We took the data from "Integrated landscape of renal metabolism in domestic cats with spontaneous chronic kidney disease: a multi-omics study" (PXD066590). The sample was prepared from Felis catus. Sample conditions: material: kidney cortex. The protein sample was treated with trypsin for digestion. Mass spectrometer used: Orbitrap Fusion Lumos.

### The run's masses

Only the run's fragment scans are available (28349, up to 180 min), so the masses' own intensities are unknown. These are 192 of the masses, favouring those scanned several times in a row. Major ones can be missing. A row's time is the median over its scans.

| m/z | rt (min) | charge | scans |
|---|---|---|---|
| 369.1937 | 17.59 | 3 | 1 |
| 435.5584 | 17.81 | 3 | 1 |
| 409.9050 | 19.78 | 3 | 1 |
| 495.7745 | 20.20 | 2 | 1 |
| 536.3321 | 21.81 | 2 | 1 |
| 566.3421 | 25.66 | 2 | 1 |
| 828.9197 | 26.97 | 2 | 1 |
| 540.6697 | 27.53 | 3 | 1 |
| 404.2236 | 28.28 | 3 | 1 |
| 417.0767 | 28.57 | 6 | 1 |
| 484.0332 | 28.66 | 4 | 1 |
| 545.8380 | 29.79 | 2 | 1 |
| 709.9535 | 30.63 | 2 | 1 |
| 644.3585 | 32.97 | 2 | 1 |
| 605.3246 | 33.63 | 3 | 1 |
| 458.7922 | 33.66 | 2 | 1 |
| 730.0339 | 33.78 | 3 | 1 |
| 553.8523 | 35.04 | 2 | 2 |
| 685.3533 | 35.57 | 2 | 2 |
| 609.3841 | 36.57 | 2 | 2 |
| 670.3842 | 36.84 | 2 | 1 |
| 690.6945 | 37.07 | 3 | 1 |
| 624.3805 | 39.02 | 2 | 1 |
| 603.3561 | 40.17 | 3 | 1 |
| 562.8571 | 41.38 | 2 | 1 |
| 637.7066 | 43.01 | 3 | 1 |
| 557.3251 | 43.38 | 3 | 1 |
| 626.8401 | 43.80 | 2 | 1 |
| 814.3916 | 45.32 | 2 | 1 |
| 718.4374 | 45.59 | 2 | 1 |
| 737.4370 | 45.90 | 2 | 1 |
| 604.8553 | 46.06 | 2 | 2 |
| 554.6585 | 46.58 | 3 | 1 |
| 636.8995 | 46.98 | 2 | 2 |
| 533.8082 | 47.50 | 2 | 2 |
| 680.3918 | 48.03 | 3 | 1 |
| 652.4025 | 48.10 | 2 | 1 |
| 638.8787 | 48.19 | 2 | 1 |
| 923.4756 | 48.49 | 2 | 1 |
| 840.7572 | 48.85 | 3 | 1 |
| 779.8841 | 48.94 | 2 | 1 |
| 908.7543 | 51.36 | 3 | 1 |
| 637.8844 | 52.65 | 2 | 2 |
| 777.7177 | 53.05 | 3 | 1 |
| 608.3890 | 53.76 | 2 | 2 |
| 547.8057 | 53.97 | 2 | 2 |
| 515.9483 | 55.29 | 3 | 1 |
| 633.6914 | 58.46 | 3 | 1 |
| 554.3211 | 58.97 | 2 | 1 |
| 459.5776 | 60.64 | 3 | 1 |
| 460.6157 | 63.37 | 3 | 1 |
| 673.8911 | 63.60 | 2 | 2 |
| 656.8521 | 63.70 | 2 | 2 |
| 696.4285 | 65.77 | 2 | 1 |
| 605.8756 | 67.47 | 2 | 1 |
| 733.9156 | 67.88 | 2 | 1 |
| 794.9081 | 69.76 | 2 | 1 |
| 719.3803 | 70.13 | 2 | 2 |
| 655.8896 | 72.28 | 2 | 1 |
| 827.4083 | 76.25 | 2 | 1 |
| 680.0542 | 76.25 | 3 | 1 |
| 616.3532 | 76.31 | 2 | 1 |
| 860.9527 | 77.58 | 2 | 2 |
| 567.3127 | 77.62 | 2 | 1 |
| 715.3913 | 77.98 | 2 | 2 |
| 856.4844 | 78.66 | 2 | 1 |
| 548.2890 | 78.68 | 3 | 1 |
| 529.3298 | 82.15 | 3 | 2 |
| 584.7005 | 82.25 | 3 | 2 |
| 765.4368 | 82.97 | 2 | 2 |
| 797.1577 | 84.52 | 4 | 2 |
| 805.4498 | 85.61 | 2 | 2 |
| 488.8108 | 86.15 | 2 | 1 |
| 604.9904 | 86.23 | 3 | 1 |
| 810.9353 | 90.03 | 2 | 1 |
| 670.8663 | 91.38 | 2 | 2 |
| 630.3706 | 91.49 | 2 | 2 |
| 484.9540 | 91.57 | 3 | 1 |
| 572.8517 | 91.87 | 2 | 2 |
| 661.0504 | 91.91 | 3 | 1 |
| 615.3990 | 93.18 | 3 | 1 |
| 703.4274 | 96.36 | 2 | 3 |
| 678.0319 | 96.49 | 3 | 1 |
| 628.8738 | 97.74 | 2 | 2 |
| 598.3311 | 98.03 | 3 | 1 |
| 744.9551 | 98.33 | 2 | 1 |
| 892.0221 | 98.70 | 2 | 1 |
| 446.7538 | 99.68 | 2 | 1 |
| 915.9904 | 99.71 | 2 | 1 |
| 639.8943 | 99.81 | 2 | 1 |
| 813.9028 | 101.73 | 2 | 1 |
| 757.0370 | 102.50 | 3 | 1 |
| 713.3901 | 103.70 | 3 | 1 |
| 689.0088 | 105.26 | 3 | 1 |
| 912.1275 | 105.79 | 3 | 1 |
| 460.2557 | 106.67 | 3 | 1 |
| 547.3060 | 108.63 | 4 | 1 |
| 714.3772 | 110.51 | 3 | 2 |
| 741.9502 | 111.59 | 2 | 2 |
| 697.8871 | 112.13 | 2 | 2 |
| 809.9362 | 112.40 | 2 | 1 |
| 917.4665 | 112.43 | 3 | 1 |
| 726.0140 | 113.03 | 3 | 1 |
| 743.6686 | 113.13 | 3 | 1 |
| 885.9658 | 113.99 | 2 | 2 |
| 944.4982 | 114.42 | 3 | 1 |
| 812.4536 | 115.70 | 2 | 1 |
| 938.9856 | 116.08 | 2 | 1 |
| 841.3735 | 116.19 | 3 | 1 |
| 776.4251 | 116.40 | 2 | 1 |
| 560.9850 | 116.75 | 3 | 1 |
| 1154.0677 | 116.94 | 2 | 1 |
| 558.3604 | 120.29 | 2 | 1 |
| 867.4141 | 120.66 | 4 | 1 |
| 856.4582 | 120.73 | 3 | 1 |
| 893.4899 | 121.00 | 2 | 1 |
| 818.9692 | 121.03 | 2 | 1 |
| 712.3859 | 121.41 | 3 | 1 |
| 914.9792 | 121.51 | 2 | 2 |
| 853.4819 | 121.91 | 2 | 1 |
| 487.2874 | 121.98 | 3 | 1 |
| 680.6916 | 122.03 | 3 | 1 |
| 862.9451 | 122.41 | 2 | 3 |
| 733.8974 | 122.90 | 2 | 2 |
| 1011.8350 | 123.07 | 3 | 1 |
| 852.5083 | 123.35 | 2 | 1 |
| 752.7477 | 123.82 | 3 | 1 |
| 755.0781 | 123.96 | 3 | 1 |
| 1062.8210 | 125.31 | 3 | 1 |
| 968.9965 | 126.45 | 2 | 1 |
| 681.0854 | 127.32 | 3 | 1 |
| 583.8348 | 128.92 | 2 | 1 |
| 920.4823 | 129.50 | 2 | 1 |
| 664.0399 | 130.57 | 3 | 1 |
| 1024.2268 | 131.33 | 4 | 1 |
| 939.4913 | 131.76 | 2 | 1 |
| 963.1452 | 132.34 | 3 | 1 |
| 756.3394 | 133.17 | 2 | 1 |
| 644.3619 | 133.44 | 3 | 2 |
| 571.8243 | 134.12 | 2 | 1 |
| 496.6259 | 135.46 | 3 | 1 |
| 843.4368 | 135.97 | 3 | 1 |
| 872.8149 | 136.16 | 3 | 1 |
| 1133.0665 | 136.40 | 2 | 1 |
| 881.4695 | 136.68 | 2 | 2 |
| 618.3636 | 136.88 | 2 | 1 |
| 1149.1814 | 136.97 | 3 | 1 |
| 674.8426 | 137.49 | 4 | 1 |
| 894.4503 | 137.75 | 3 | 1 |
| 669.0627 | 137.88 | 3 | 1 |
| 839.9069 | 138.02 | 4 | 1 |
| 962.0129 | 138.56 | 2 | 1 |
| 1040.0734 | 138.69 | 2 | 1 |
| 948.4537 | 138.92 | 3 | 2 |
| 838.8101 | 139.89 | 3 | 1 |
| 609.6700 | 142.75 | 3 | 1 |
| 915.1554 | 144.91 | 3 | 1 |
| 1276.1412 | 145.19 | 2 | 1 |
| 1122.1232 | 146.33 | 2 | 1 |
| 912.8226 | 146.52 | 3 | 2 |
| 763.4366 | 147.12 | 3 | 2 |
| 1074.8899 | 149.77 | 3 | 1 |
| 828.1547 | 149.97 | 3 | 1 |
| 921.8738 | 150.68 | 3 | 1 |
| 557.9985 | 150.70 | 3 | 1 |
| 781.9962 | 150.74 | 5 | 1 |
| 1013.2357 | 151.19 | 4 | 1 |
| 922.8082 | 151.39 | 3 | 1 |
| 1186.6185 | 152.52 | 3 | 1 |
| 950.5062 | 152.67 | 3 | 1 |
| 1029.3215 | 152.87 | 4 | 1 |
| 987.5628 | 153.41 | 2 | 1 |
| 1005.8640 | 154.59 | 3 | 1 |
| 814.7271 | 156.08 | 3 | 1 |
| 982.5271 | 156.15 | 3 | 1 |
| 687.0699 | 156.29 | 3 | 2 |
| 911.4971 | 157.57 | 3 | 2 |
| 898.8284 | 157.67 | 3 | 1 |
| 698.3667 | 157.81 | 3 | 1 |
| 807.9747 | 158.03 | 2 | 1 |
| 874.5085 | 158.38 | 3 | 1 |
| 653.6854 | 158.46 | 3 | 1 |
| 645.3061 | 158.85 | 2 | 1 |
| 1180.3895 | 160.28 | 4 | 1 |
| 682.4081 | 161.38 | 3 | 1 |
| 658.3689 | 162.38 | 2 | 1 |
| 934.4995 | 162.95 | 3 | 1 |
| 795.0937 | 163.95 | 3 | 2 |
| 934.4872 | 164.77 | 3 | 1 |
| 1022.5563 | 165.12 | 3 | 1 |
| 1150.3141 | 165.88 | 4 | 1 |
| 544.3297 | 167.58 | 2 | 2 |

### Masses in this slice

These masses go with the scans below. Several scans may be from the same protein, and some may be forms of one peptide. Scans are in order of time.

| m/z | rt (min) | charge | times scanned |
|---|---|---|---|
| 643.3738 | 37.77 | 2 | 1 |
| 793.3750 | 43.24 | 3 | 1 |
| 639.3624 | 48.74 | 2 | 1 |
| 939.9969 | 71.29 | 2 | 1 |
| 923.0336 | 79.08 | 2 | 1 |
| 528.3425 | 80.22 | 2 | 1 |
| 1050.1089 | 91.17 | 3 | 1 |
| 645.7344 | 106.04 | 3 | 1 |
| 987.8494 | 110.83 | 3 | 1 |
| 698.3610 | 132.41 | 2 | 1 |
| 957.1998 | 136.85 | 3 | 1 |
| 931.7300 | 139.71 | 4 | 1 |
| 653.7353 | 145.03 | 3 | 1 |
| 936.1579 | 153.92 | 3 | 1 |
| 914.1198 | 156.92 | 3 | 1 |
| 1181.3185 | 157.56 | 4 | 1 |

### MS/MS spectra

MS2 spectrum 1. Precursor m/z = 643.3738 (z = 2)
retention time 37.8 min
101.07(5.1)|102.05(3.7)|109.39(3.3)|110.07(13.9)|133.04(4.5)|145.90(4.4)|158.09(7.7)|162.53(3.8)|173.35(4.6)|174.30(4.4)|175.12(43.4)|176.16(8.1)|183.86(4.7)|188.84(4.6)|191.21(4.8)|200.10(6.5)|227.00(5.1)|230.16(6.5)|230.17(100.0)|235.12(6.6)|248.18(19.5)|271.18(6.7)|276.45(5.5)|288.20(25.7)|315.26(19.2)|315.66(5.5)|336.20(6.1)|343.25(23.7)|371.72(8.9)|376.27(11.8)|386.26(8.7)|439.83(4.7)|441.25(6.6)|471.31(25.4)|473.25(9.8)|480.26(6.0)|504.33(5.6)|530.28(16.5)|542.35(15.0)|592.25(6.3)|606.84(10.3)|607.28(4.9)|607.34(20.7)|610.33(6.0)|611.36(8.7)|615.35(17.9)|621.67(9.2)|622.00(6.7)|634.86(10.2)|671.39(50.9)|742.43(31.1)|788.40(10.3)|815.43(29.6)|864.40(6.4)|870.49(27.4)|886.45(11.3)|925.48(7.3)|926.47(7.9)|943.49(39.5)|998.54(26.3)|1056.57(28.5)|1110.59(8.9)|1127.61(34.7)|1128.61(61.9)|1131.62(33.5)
Hits: {"(+229.16)-LQAEAQQLR": 0.99}
From: Hsp90 co-chaperone Cdc37 (CDC37, A0ABI8AJE7)
Peak annotations: 101.07 immonium Q; 102.05 immonium E; 158.09 y1-NH3; 175.12 y1; 200.10 int. QA; 230.17 cleaved tag; 271.18 y2-NH3; 288.20 y2; 315.26 a1; 343.25 b1; 441.25 int. AQQL; 471.31 b2; 542.35 b3; 615.35 y5; 634.86 p-NH3++; 671.39 b4; 742.43 b5; 815.43 y7; 870.49 b6; 925.48 y8-H2O; 926.47 y8-NH3; 943.49 y8; 998.54 b7

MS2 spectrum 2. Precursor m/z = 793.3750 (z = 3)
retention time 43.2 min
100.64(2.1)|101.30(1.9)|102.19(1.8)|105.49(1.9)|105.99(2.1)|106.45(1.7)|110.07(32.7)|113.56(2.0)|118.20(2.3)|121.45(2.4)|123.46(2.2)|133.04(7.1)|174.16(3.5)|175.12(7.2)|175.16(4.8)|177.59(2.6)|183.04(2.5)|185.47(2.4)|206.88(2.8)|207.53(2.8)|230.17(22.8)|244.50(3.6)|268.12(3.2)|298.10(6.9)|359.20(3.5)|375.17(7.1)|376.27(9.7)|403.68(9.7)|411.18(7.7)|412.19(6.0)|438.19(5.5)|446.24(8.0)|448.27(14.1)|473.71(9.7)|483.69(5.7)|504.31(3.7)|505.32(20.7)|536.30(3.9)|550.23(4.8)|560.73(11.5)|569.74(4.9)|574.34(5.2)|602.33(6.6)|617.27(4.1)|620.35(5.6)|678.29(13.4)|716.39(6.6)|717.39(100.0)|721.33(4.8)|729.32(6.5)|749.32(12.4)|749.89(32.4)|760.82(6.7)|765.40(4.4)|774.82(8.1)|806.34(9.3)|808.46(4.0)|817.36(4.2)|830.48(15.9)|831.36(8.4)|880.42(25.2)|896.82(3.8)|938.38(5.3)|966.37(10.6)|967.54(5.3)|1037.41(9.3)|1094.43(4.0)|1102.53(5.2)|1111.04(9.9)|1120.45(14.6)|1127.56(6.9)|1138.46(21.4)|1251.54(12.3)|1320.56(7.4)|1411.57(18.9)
Hits: {"(+229.16)-C(+57.02)C(+57.02)QAGC(+57.02)ATIC(+57.02)HLPDEK(+229.16)": 0.99}
From: WAP four-disulfide core domain protein 2 (WFDC2, A0ABI8A4Y9)
Peak annotations: 110.07 immonium H; 133.04 immonium C(cam); 230.17 cleaved tag; 298.10 int. C(+57.02)H; 359.20 y4++; 375.17 int. TIC(+57.02); 376.27 y1; 411.18 int. IC(+57.02)H; 505.32 y2; 550.23 b2; 602.33 y3-H2O; 620.35 y3; 678.29 b3; 717.39 y4; 721.33 a4; 749.32 b4; 774.82 b11++; 806.34 b5; 830.48 y5; 831.36 b12++; 938.38 a6; 966.37 b6; 967.54 y6; 1037.41 b7; 1120.45 b8-H2O; 1127.56 y7; 1138.46 b8; 1251.54 b9; 1411.57 b10

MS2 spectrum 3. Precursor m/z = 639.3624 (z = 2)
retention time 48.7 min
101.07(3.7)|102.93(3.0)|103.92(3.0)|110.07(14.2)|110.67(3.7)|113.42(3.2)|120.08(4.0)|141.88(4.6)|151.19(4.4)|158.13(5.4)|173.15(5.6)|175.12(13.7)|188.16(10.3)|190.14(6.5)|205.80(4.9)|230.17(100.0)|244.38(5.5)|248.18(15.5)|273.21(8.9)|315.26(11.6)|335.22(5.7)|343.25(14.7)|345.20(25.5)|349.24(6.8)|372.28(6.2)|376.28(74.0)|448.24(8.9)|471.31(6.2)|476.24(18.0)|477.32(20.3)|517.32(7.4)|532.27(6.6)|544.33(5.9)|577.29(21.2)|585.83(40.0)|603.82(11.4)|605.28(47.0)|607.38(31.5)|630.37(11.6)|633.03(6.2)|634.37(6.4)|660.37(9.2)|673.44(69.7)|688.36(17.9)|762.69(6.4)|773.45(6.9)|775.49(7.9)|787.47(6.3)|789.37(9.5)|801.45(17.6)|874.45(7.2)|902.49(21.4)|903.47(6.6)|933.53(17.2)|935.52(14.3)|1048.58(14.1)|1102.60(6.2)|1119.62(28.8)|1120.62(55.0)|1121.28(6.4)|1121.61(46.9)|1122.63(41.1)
Hits: {"(+229.16)-DMEPSIK(+229.16)": 0.90}
From: Microtubule-associated protein (MAP4, A0ABI8AQL9)
Peak annotations: 230.17 cleaved tag; 345.20 b1; 376.28 y1; 448.24 a2; 476.24 b2; 577.29 a3; 605.28 b3; 673.44 y4; 789.37 b5; 933.53 y6

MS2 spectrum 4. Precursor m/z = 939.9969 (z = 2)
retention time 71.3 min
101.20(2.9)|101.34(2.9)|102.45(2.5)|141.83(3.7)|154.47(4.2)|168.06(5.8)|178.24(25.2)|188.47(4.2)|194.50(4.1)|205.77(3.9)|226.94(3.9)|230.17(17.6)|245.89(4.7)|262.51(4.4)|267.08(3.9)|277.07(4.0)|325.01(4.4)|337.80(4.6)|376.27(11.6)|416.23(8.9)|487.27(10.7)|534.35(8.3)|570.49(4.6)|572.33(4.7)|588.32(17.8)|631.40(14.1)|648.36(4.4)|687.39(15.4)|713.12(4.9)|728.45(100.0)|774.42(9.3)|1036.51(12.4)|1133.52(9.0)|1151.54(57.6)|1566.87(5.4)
Hits: {"(+229.16)-GEATVSFDDPPSAK(+229.16)": 0.99}
From: FUS RNA binding protein (FUS, A0ABI7YYH2)
Peak annotations: 230.17 cleaved tag; 376.27 y1; 416.23 b2; 487.27 b3; 534.35 y3; 588.32 b4; 631.40 y4; 687.39 b5; 728.45 y5; 774.42 b6; 1036.51 b8; 1133.52 b9-H2O; 1151.54 b9

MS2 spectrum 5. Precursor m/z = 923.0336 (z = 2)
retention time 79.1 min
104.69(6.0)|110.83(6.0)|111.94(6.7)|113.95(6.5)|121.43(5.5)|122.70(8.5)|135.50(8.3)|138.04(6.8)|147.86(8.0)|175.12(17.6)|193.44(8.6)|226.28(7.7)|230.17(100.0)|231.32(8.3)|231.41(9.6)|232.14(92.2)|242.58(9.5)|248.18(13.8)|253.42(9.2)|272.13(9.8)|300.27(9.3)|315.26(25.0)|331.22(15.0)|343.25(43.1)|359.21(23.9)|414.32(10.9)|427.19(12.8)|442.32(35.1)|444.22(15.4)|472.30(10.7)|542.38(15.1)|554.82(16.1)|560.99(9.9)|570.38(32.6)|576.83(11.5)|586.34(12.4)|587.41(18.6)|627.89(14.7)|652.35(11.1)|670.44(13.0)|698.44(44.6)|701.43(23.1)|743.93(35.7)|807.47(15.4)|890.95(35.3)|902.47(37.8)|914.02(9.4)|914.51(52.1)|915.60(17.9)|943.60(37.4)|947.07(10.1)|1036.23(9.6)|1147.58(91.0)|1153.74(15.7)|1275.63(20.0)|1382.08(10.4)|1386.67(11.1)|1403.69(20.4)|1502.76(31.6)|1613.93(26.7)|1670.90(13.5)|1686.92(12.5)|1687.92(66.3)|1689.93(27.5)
Hits: {"(+229.16)-ELNK(+229.16)PITFPDGR": 0.99}
From: Cytochrome P450 family 4 subfamily A member 11 (CYP4A11, A0ABI7ZPL5)
Peak annotations: 175.12 y1; 230.17 cleaved tag; 232.14 y2; 331.22 a1; 359.21 b1; 427.19 y4-NH3; 444.22 y4; 472.30 b2; 586.34 b3; 627.89 b7++; 701.43 b8++; 743.93 y11++; 807.47 b10++; 902.47 y8; 914.02 p-H2O++; 915.60 a4; 943.60 b4; 1153.74 b6; 1613.93 b10

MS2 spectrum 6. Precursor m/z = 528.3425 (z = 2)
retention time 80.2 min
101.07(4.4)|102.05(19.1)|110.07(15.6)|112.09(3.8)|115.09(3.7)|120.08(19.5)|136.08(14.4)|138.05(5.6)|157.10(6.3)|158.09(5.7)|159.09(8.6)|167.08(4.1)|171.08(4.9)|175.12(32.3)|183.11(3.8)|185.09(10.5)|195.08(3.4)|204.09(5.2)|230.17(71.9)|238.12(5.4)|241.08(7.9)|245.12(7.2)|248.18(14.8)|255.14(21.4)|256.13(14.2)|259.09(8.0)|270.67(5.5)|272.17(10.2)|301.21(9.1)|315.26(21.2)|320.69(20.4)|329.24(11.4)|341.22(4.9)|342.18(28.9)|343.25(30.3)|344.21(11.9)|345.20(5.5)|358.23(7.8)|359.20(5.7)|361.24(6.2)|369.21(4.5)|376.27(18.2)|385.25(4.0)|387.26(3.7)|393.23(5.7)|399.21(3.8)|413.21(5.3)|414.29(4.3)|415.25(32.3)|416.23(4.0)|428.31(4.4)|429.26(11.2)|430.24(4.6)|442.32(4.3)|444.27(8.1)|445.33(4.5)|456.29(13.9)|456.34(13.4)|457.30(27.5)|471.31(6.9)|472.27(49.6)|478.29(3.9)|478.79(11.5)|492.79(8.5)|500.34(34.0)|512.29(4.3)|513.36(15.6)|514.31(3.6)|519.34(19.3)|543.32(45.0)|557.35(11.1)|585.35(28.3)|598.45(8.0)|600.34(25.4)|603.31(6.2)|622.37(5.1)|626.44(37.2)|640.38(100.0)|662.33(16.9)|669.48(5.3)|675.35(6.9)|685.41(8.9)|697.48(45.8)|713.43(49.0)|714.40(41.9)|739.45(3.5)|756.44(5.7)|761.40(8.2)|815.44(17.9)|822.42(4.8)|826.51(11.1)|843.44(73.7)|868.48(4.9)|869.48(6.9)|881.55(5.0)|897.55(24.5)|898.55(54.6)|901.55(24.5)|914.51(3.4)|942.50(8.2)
Hits: {"(+229.16)-ILGLAPSR": 0.99}
From: Calcium load-activated calcium channel (TMCO1, A0ABI7W4U3)
Peak annotations: 112.09 immonium R-NH3; 158.09 y1-NH3; 175.12 y1; 230.17 cleaved tag; 238.12 int. APS-H2O; 245.12 y2-NH3; 256.13 int. APS; 315.26 a1; 342.18 y3-NH3; 343.25 b1; 359.20 y3; 369.21 int. LAPS; 413.21 y4-NH3; 430.24 y4; 456.34 b2; 513.36 b3; 519.34 p-H2O++; 543.32 y5; 598.45 a4; 600.34 y6; 626.44 b4; 669.48 a5; 697.48 b5; 713.43 y7

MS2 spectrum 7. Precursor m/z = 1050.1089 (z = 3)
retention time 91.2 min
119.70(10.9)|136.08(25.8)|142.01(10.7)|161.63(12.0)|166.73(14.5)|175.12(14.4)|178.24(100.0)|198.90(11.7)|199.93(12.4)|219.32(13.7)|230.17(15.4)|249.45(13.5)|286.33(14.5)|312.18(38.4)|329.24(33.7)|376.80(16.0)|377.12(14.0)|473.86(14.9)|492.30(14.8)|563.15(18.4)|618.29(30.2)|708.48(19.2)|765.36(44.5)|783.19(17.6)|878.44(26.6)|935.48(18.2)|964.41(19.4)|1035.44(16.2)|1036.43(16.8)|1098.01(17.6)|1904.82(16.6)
Hits: {"(+229.16)-GSEDFLGSSSGYSSEDDYAGYSETDHR at M+1": 0.90}
From: SUN domain-containing protein (SUN2, A0ABI7YQ98)
Peak annotations: 136.08 immonium Y; 175.12 y1; 230.17 cleaved tag; 312.18 y2; 618.29 b4; 765.36 b5; 878.44 b6; 964.41 y8; 1035.44 y9

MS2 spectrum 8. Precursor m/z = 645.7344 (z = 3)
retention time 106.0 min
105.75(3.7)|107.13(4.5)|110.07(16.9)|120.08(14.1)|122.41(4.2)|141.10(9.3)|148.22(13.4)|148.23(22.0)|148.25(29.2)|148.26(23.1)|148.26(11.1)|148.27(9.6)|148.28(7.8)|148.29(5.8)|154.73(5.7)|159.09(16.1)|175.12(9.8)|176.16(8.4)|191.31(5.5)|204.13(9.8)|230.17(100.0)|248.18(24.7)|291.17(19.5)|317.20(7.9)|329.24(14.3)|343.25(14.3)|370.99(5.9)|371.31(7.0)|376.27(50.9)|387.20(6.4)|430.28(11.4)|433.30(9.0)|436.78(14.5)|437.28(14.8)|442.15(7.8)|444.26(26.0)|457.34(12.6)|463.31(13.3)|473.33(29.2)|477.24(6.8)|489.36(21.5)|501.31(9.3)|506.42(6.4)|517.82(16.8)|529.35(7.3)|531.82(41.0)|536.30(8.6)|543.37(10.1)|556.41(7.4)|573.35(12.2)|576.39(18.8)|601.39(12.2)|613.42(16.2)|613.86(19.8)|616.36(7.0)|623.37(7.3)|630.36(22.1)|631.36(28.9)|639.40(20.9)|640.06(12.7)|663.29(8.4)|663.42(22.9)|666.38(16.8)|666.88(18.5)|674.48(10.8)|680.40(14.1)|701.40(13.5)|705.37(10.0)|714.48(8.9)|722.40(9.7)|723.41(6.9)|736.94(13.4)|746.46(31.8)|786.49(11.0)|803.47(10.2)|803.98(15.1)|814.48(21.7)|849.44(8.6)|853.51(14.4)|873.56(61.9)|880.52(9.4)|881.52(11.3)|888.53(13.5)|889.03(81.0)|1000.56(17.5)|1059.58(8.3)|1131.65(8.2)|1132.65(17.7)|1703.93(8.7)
Hits: {"(+229.16)-VDNFK(+229.16)PLSLSK(+229.16)": 0.99}
From: Transmembrane protein 43 (TMEM43, A0ABI7XBY5)
Peak annotations: 120.08 immonium F; 230.17 cleaved tag; 329.24 b1; 376.27 y1; 437.28 y6++; 444.26 b2; 463.31 y2; 531.82 b5++; 576.39 y3; 640.06 p-NH3+++; 663.42 y4; 680.40 b8++; 705.37 b4; 736.94 b9++; 746.46 y9++; 803.98 y10++; 873.56 y6

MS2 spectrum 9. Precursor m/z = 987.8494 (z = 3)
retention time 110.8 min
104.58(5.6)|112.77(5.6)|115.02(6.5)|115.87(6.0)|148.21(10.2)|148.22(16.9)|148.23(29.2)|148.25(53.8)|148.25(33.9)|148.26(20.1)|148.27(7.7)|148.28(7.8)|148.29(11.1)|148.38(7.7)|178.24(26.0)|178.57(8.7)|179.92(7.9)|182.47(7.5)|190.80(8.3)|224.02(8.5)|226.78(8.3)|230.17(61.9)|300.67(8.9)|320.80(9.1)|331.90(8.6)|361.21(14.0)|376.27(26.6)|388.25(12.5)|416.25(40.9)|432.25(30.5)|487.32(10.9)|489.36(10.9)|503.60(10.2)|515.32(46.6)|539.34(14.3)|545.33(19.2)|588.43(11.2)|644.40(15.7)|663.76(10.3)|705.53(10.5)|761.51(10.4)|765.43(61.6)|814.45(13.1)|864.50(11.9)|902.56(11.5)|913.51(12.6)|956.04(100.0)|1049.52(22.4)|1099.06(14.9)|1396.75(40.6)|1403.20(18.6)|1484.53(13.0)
Hits: {"(+229.16)-MAIVESDTEEENYK(+229.16)VPEYK(+229.16)": 0.99}
From: Vacuolar protein sorting 13 homolog A (VPS13A, A0ABI7YWS2)
Peak annotations: 230.17 cleaved tag; 361.21 b1; 376.27 y1; 432.25 b2; 539.34 y2; 545.33 b3; 644.40 b4; 765.43 y4; 814.45 y9++; 864.50 y5; 1049.52 b14++; 1099.06 b15++

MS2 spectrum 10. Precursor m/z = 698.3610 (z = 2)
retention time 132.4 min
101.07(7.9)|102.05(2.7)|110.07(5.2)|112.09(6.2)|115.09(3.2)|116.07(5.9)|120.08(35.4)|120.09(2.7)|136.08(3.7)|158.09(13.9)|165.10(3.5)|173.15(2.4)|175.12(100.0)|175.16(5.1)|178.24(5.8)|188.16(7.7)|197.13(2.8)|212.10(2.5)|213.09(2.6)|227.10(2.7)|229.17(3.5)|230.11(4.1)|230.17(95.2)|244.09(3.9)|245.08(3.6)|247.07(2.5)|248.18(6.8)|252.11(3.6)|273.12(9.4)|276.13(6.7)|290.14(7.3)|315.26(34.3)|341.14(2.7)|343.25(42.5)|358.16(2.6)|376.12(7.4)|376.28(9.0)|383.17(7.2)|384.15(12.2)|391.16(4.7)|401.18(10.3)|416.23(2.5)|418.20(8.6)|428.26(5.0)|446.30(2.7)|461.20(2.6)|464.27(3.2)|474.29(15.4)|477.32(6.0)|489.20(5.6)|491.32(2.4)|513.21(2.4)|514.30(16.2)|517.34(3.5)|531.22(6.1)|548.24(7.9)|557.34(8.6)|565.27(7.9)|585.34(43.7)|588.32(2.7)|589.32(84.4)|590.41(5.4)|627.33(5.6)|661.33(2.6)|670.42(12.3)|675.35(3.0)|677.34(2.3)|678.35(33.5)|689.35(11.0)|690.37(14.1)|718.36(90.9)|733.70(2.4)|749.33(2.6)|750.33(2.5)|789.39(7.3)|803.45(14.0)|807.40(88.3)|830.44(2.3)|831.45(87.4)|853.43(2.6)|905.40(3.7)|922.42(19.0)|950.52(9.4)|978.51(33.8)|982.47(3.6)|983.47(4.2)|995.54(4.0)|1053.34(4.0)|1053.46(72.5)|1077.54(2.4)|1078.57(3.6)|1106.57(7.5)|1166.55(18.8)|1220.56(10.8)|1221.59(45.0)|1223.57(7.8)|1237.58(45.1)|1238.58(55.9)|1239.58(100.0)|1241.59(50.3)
Hits: {"(+229.16)-IMDELFQDR": 0.99}
From: Clusterin (CLU, A0ABI7ZKA1)
Peak annotations: 101.07 immonium Q; 102.05 immonium E; 112.09 immonium R-NH3; 120.08 immonium F; 158.09 y1-NH3; 175.12 y1; 230.17 cleaved tag; 244.09 int. QD; 245.08 int. DE; 247.07 int. MD; 273.12 y2-NH3; 276.13 int. FQ; 290.14 y2; 315.26 a1; 343.25 b1; 358.16 int. DEL; 376.12 int. MDE; 391.16 int. FQD; 401.18 y3-NH3; 418.20 y3; 446.30 a2; 474.29 b2; 489.20 int. MDEL; 548.24 y4-NH3; 565.27 y4; 589.32 b3; 661.33 y5-NH3; 678.35 y5; 689.35 p-H2O++; 690.37 a4; 718.36 b4; 789.39 y6-H2O; 803.45 a5; 807.40 y6; 831.45 b5; 905.40 y7-NH3; 922.42 y7; 950.52 a6; 978.51 b6; 1053.46 y8; 1106.57 b7

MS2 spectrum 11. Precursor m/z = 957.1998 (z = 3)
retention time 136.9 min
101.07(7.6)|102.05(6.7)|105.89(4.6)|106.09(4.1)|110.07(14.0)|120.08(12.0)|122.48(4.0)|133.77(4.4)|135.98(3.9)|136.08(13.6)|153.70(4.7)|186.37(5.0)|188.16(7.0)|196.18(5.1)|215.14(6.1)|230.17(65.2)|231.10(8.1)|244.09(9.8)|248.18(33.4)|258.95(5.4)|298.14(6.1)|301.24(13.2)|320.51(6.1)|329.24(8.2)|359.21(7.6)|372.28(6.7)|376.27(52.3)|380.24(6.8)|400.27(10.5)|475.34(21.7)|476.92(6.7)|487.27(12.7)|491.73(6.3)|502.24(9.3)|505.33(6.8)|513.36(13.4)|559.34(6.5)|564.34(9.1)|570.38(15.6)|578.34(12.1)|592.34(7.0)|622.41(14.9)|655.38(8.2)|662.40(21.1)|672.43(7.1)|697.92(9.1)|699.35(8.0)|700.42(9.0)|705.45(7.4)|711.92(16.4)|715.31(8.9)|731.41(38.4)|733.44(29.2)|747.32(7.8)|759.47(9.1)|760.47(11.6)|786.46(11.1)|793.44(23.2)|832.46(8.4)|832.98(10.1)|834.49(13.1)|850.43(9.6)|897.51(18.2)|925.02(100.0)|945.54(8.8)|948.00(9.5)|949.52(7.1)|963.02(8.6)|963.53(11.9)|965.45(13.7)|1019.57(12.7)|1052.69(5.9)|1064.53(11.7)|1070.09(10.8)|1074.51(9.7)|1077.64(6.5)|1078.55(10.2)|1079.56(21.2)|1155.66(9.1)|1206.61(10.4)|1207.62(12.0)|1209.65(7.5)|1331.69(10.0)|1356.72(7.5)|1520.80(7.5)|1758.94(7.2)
Hits: {"(+229.16)-EQPDVK(+229.16)PGILEEMLTPEEK(+229.16)": 0.99}
From: Vacuolar protein sorting 13 homolog A (VPS13A, A0ABI7YWS2)
Peak annotations: 101.07 immonium Q; 102.05 immonium E; 230.17 cleaved tag; 359.21 b1; 376.27 y1; 487.27 b2; 578.34 b6++; 655.38 b8++; 699.35 b4; 711.92 b9++; 731.41 y4; 832.46 y5; 832.98 b11++; 897.51 b12++; 945.54 y6; 963.02 b13++; 1019.57 b14++; 1070.09 b15++; 1155.66 b6

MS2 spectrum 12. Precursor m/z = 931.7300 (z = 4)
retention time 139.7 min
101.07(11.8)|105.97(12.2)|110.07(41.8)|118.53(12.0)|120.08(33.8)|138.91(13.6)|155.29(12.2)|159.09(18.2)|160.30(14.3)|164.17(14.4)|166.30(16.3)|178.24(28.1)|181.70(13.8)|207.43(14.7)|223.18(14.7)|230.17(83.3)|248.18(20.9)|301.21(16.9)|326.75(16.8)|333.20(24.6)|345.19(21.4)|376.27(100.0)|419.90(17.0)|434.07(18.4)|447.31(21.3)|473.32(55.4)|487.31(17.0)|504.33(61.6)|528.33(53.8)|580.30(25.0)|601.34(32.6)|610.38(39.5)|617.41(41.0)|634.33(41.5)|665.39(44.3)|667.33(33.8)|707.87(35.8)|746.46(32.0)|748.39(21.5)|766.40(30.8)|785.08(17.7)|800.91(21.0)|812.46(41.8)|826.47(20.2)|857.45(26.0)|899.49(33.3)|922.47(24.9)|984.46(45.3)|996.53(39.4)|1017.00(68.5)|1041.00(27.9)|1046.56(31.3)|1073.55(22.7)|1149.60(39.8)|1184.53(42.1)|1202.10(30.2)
Hits: {"(+229.16)-AVQHFPSPPSHWLFGDIQEFQDGQELQK(+229.16)": 0.99}
From: Cytochrome P450 family 4 subfamily A member 11 (CYP4A11, A0ABI7ZPL5)
Peak annotations: 101.07 immonium Q; 110.07 immonium H; 120.08 immonium F; 159.09 immonium W; 230.17 cleaved tag; 301.21 b1; 333.20 b4++; 376.27 y1; 487.31 y2-NH3; 504.33 y2; 528.33 b3; 617.41 y3; 665.39 b4; 707.87 b11++; 746.46 y4; 800.91 b12++; 812.46 b5; 857.45 b13++; 922.47 b14-NH3++; 996.53 b7; 1017.00 b16++; 1046.56 y7; 1073.55 b17++; 1202.10 b19++

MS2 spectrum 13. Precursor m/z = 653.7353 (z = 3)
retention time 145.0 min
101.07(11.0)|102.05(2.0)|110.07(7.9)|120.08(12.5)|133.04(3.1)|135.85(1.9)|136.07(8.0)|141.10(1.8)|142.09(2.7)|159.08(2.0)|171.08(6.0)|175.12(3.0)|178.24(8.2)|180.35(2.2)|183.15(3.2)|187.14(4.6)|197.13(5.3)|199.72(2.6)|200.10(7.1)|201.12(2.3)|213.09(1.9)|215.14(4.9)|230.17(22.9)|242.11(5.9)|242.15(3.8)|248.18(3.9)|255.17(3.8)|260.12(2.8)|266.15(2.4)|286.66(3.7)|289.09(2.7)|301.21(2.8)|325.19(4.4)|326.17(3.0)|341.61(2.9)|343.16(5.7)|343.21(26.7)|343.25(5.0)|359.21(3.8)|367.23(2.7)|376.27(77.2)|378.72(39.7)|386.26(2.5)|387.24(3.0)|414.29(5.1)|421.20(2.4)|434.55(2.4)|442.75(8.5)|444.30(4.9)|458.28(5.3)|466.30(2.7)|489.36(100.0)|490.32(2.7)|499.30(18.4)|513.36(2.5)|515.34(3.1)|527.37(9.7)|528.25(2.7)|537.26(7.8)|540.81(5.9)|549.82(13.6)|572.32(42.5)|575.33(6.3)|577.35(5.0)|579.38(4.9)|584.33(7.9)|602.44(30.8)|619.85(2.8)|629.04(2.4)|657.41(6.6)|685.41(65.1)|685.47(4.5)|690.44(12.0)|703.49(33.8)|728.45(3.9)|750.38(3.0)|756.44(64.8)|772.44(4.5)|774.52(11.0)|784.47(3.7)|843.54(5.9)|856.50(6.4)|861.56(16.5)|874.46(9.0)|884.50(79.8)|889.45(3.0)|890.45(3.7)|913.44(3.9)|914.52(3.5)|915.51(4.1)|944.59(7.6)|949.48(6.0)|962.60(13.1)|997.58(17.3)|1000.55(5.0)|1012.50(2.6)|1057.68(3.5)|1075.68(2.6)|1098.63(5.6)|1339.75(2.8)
Hits: {"(+229.16)-EVNLAQLTSATLIK(+229.16)": 0.99}
From: Vacuolar protein sorting 13 homolog A (VPS13A, A0ABI7YWS2)
Peak annotations: 101.07 immonium Q; 102.05 immonium E; 159.08 int. SA; 187.14 int. LT-CO; 197.13 int. LT-H2O; 200.10 int. AQ; 215.14 int. LT; 230.17 cleaved tag; 242.11 int. TSA-H2O; 242.15 int. QL; 260.12 int. TSA; 359.21 b1; 376.27 y1; 458.28 b2; 489.36 y2; 572.32 b3; 602.44 y3; 657.41 a4; 685.41 b4; 685.47 y4-H2O; 703.49 y4; 728.45 a5; 756.44 b5; 774.52 y5; 843.54 y6-H2O; 856.50 a6; 861.56 y6; 884.50 b6; 944.59 y7-H2O; 962.60 y7; 997.58 b7; 1057.68 y8-H2O; 1075.68 y8; 1098.63 b8; 1339.75 b11-H2O

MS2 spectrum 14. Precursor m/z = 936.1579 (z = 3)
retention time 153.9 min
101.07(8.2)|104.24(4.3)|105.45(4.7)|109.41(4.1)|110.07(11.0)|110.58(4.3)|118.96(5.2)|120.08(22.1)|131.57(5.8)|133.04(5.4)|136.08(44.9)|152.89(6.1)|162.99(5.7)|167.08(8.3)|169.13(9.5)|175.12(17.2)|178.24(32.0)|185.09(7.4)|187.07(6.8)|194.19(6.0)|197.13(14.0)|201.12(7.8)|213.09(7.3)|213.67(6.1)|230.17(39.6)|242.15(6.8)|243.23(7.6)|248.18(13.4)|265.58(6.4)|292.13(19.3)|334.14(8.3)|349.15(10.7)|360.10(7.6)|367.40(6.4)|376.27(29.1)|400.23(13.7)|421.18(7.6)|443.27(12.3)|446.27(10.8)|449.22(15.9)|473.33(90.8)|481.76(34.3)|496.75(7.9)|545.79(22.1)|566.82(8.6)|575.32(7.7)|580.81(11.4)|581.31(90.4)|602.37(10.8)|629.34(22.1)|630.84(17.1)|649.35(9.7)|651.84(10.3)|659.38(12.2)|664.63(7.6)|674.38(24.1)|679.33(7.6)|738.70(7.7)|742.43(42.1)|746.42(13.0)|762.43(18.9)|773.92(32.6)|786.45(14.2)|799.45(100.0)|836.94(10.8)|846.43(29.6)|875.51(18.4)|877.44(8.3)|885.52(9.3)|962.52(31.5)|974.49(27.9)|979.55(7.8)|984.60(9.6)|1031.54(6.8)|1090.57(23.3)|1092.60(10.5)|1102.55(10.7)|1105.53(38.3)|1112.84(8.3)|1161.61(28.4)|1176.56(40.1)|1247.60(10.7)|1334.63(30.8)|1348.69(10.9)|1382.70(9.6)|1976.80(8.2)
Hits: {"(+229.16)-AYGAGLLSSFGELQYC(+57.02)LSGEPK(+229.16) at M+1": 0.90}
From: phenylalanine 4-monooxygenase (PAH, A0ABI7Y1B0)
Peak annotations: 101.07 immonium Q; 120.08 immonium F; 133.04 immonium C(cam); 136.08 immonium Y; 230.17 cleaved tag; 376.27 y1; 473.33 y2; 602.37 y3; 649.35 b5; 659.38 y4; 746.42 y5; 762.43 b6; 875.51 b7; 1382.70 b12

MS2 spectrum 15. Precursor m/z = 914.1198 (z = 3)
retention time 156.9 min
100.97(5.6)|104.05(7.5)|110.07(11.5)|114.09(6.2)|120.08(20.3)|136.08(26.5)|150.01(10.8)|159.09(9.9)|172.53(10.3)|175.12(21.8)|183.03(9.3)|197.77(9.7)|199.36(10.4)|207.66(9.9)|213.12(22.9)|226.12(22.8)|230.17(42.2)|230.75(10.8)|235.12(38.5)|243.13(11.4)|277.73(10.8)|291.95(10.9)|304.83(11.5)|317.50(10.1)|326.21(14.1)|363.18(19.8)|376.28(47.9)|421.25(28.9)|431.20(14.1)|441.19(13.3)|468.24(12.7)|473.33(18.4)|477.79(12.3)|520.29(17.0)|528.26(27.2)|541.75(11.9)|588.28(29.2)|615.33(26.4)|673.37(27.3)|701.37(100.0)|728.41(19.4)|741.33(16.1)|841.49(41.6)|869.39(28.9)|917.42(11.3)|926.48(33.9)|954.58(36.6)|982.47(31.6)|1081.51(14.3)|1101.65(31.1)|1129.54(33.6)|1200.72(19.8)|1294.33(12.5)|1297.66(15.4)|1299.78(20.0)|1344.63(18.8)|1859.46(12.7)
Hits: {"(+229.16)-EDNIPQLEEVSQFLQTC(+57.02)TGFR": 0.99}
From: phenylalanine 4-monooxygenase (PAH, A0ABI7Y1B0)
Peak annotations: 120.08 immonium F; 175.12 y1; 230.17 cleaved tag; 468.24 int. PQLE; 588.28 b3; 673.37 a4; 701.37 b4; 741.33 y6; 869.39 y7; 926.48 b6; 982.47 y8; 1129.54 y9; 1344.63 y11

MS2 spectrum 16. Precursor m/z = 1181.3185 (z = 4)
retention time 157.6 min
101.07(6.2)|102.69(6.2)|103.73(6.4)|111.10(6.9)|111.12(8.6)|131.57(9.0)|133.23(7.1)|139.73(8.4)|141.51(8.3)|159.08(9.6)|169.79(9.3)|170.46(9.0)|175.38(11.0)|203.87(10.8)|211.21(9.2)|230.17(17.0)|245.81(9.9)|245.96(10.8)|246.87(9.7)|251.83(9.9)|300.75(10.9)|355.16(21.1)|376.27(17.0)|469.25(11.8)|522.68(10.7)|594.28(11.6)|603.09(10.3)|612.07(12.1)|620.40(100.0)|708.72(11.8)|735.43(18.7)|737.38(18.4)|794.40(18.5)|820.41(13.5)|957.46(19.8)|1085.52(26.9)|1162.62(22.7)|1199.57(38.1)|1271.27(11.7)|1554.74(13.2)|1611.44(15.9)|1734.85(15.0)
Hits: {"(+229.16)-MTFQGYQNIQNWPENTNFC(+57.02)FEPEQLVNPTQTDPFK(+229.16) at M+1": 0.85}
From: Microtubule-associated protein (MAP4, A0ABI8AQL9)
Peak annotations: 101.07 immonium Q; 230.17 cleaved tag; 355.16 int. PEQ; 376.27 y1; 620.40 y3; 735.43 y4; 737.38 b4; 794.40 b5; 957.46 b6; 1085.52 b7; 1162.62 y8; 1199.57 b8; 1554.74 b11

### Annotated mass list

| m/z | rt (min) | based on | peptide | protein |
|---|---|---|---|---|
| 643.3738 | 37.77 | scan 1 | (+229.16)-LQAEAQQLR | CDC37 |
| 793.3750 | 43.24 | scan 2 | (+229.16)-C(+57.02)C(+57.02)QAGC(+57.02)ATIC(+57.02)HLPDEK(+229.16) | WFDC2 |
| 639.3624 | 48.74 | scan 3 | (+229.16)-DMEPSIK(+229.16) | MAP4 |
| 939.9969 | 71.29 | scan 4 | (+229.16)-GEATVSFDDPPSAK(+229.16) | FUS |
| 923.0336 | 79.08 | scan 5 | (+229.16)-ELNK(+229.16)PITFPDGR | CYP4A11 |
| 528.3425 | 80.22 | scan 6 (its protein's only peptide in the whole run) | (+229.16)-ILGLAPSR | TMCO1 (rests on one peptide) |
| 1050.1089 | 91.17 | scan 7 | (+229.16)-GSEDFLGSSSGYSSEDDYAGYSETDHR at M+1 | SUN2 |
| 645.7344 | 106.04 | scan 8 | (+229.16)-VDNFK(+229.16)PLSLSK(+229.16) | TMEM43 |
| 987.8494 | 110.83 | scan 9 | (+229.16)-MAIVESDTEEENYK(+229.16)VPEYK(+229.16) | VPS13A |
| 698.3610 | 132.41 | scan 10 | (+229.16)-IMDELFQDR | CLU |
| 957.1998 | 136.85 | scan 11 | (+229.16)-EQPDVK(+229.16)PGILEEMLTPEEK(+229.16) | VPS13A |
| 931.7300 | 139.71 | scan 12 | (+229.16)-AVQHFPSPPSHWLFGDIQEFQDGQELQK(+229.16) | CYP4A11 |
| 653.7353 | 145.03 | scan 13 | (+229.16)-EVNLAQLTSATLIK(+229.16) | VPS13A |
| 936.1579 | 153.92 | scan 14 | (+229.16)-AYGAGLLSSFGELQYC(+57.02)LSGEPK(+229.16) at M+1 | PAH |
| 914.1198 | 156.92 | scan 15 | (+229.16)-EDNIPQLEEVSQFLQTC(+57.02)TGFR | PAH |
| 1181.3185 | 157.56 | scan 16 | (+229.16)-MTFQGYQNIQNWPENTNFC(+57.02)FEPEQLVNPTQTDPFK(+229.16) at M+1 | MAP4 |

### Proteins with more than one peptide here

- Scans 3 and 16: 2 peptides of Microtubule-associated protein (MAP4, A0ABI8AQL9). These scans cover residues 108-142 and 280-286 of its 1134 residues.
- Scans 5 and 12: 2 peptides of Cytochrome P450 family 4 subfamily A member 11 (CYP4A11, A0ABI7ZPL5). These scans cover residues 47-74 and 392-403 of its 510 residues.
- Scans 9, 11 and 13: 3 peptides of Vacuolar protein sorting 13 homolog A (VPS13A, A0ABI7YWS2). These scans cover residues 444-462, 609-622 and 1841-1859 of its 3204 residues.
- Scans 14 and 15: 2 peptides of phenylalanine 4-monooxygenase (PAH, A0ABI7Y1B0). These scans cover residues 228-248 and 349-370 of its 459 residues.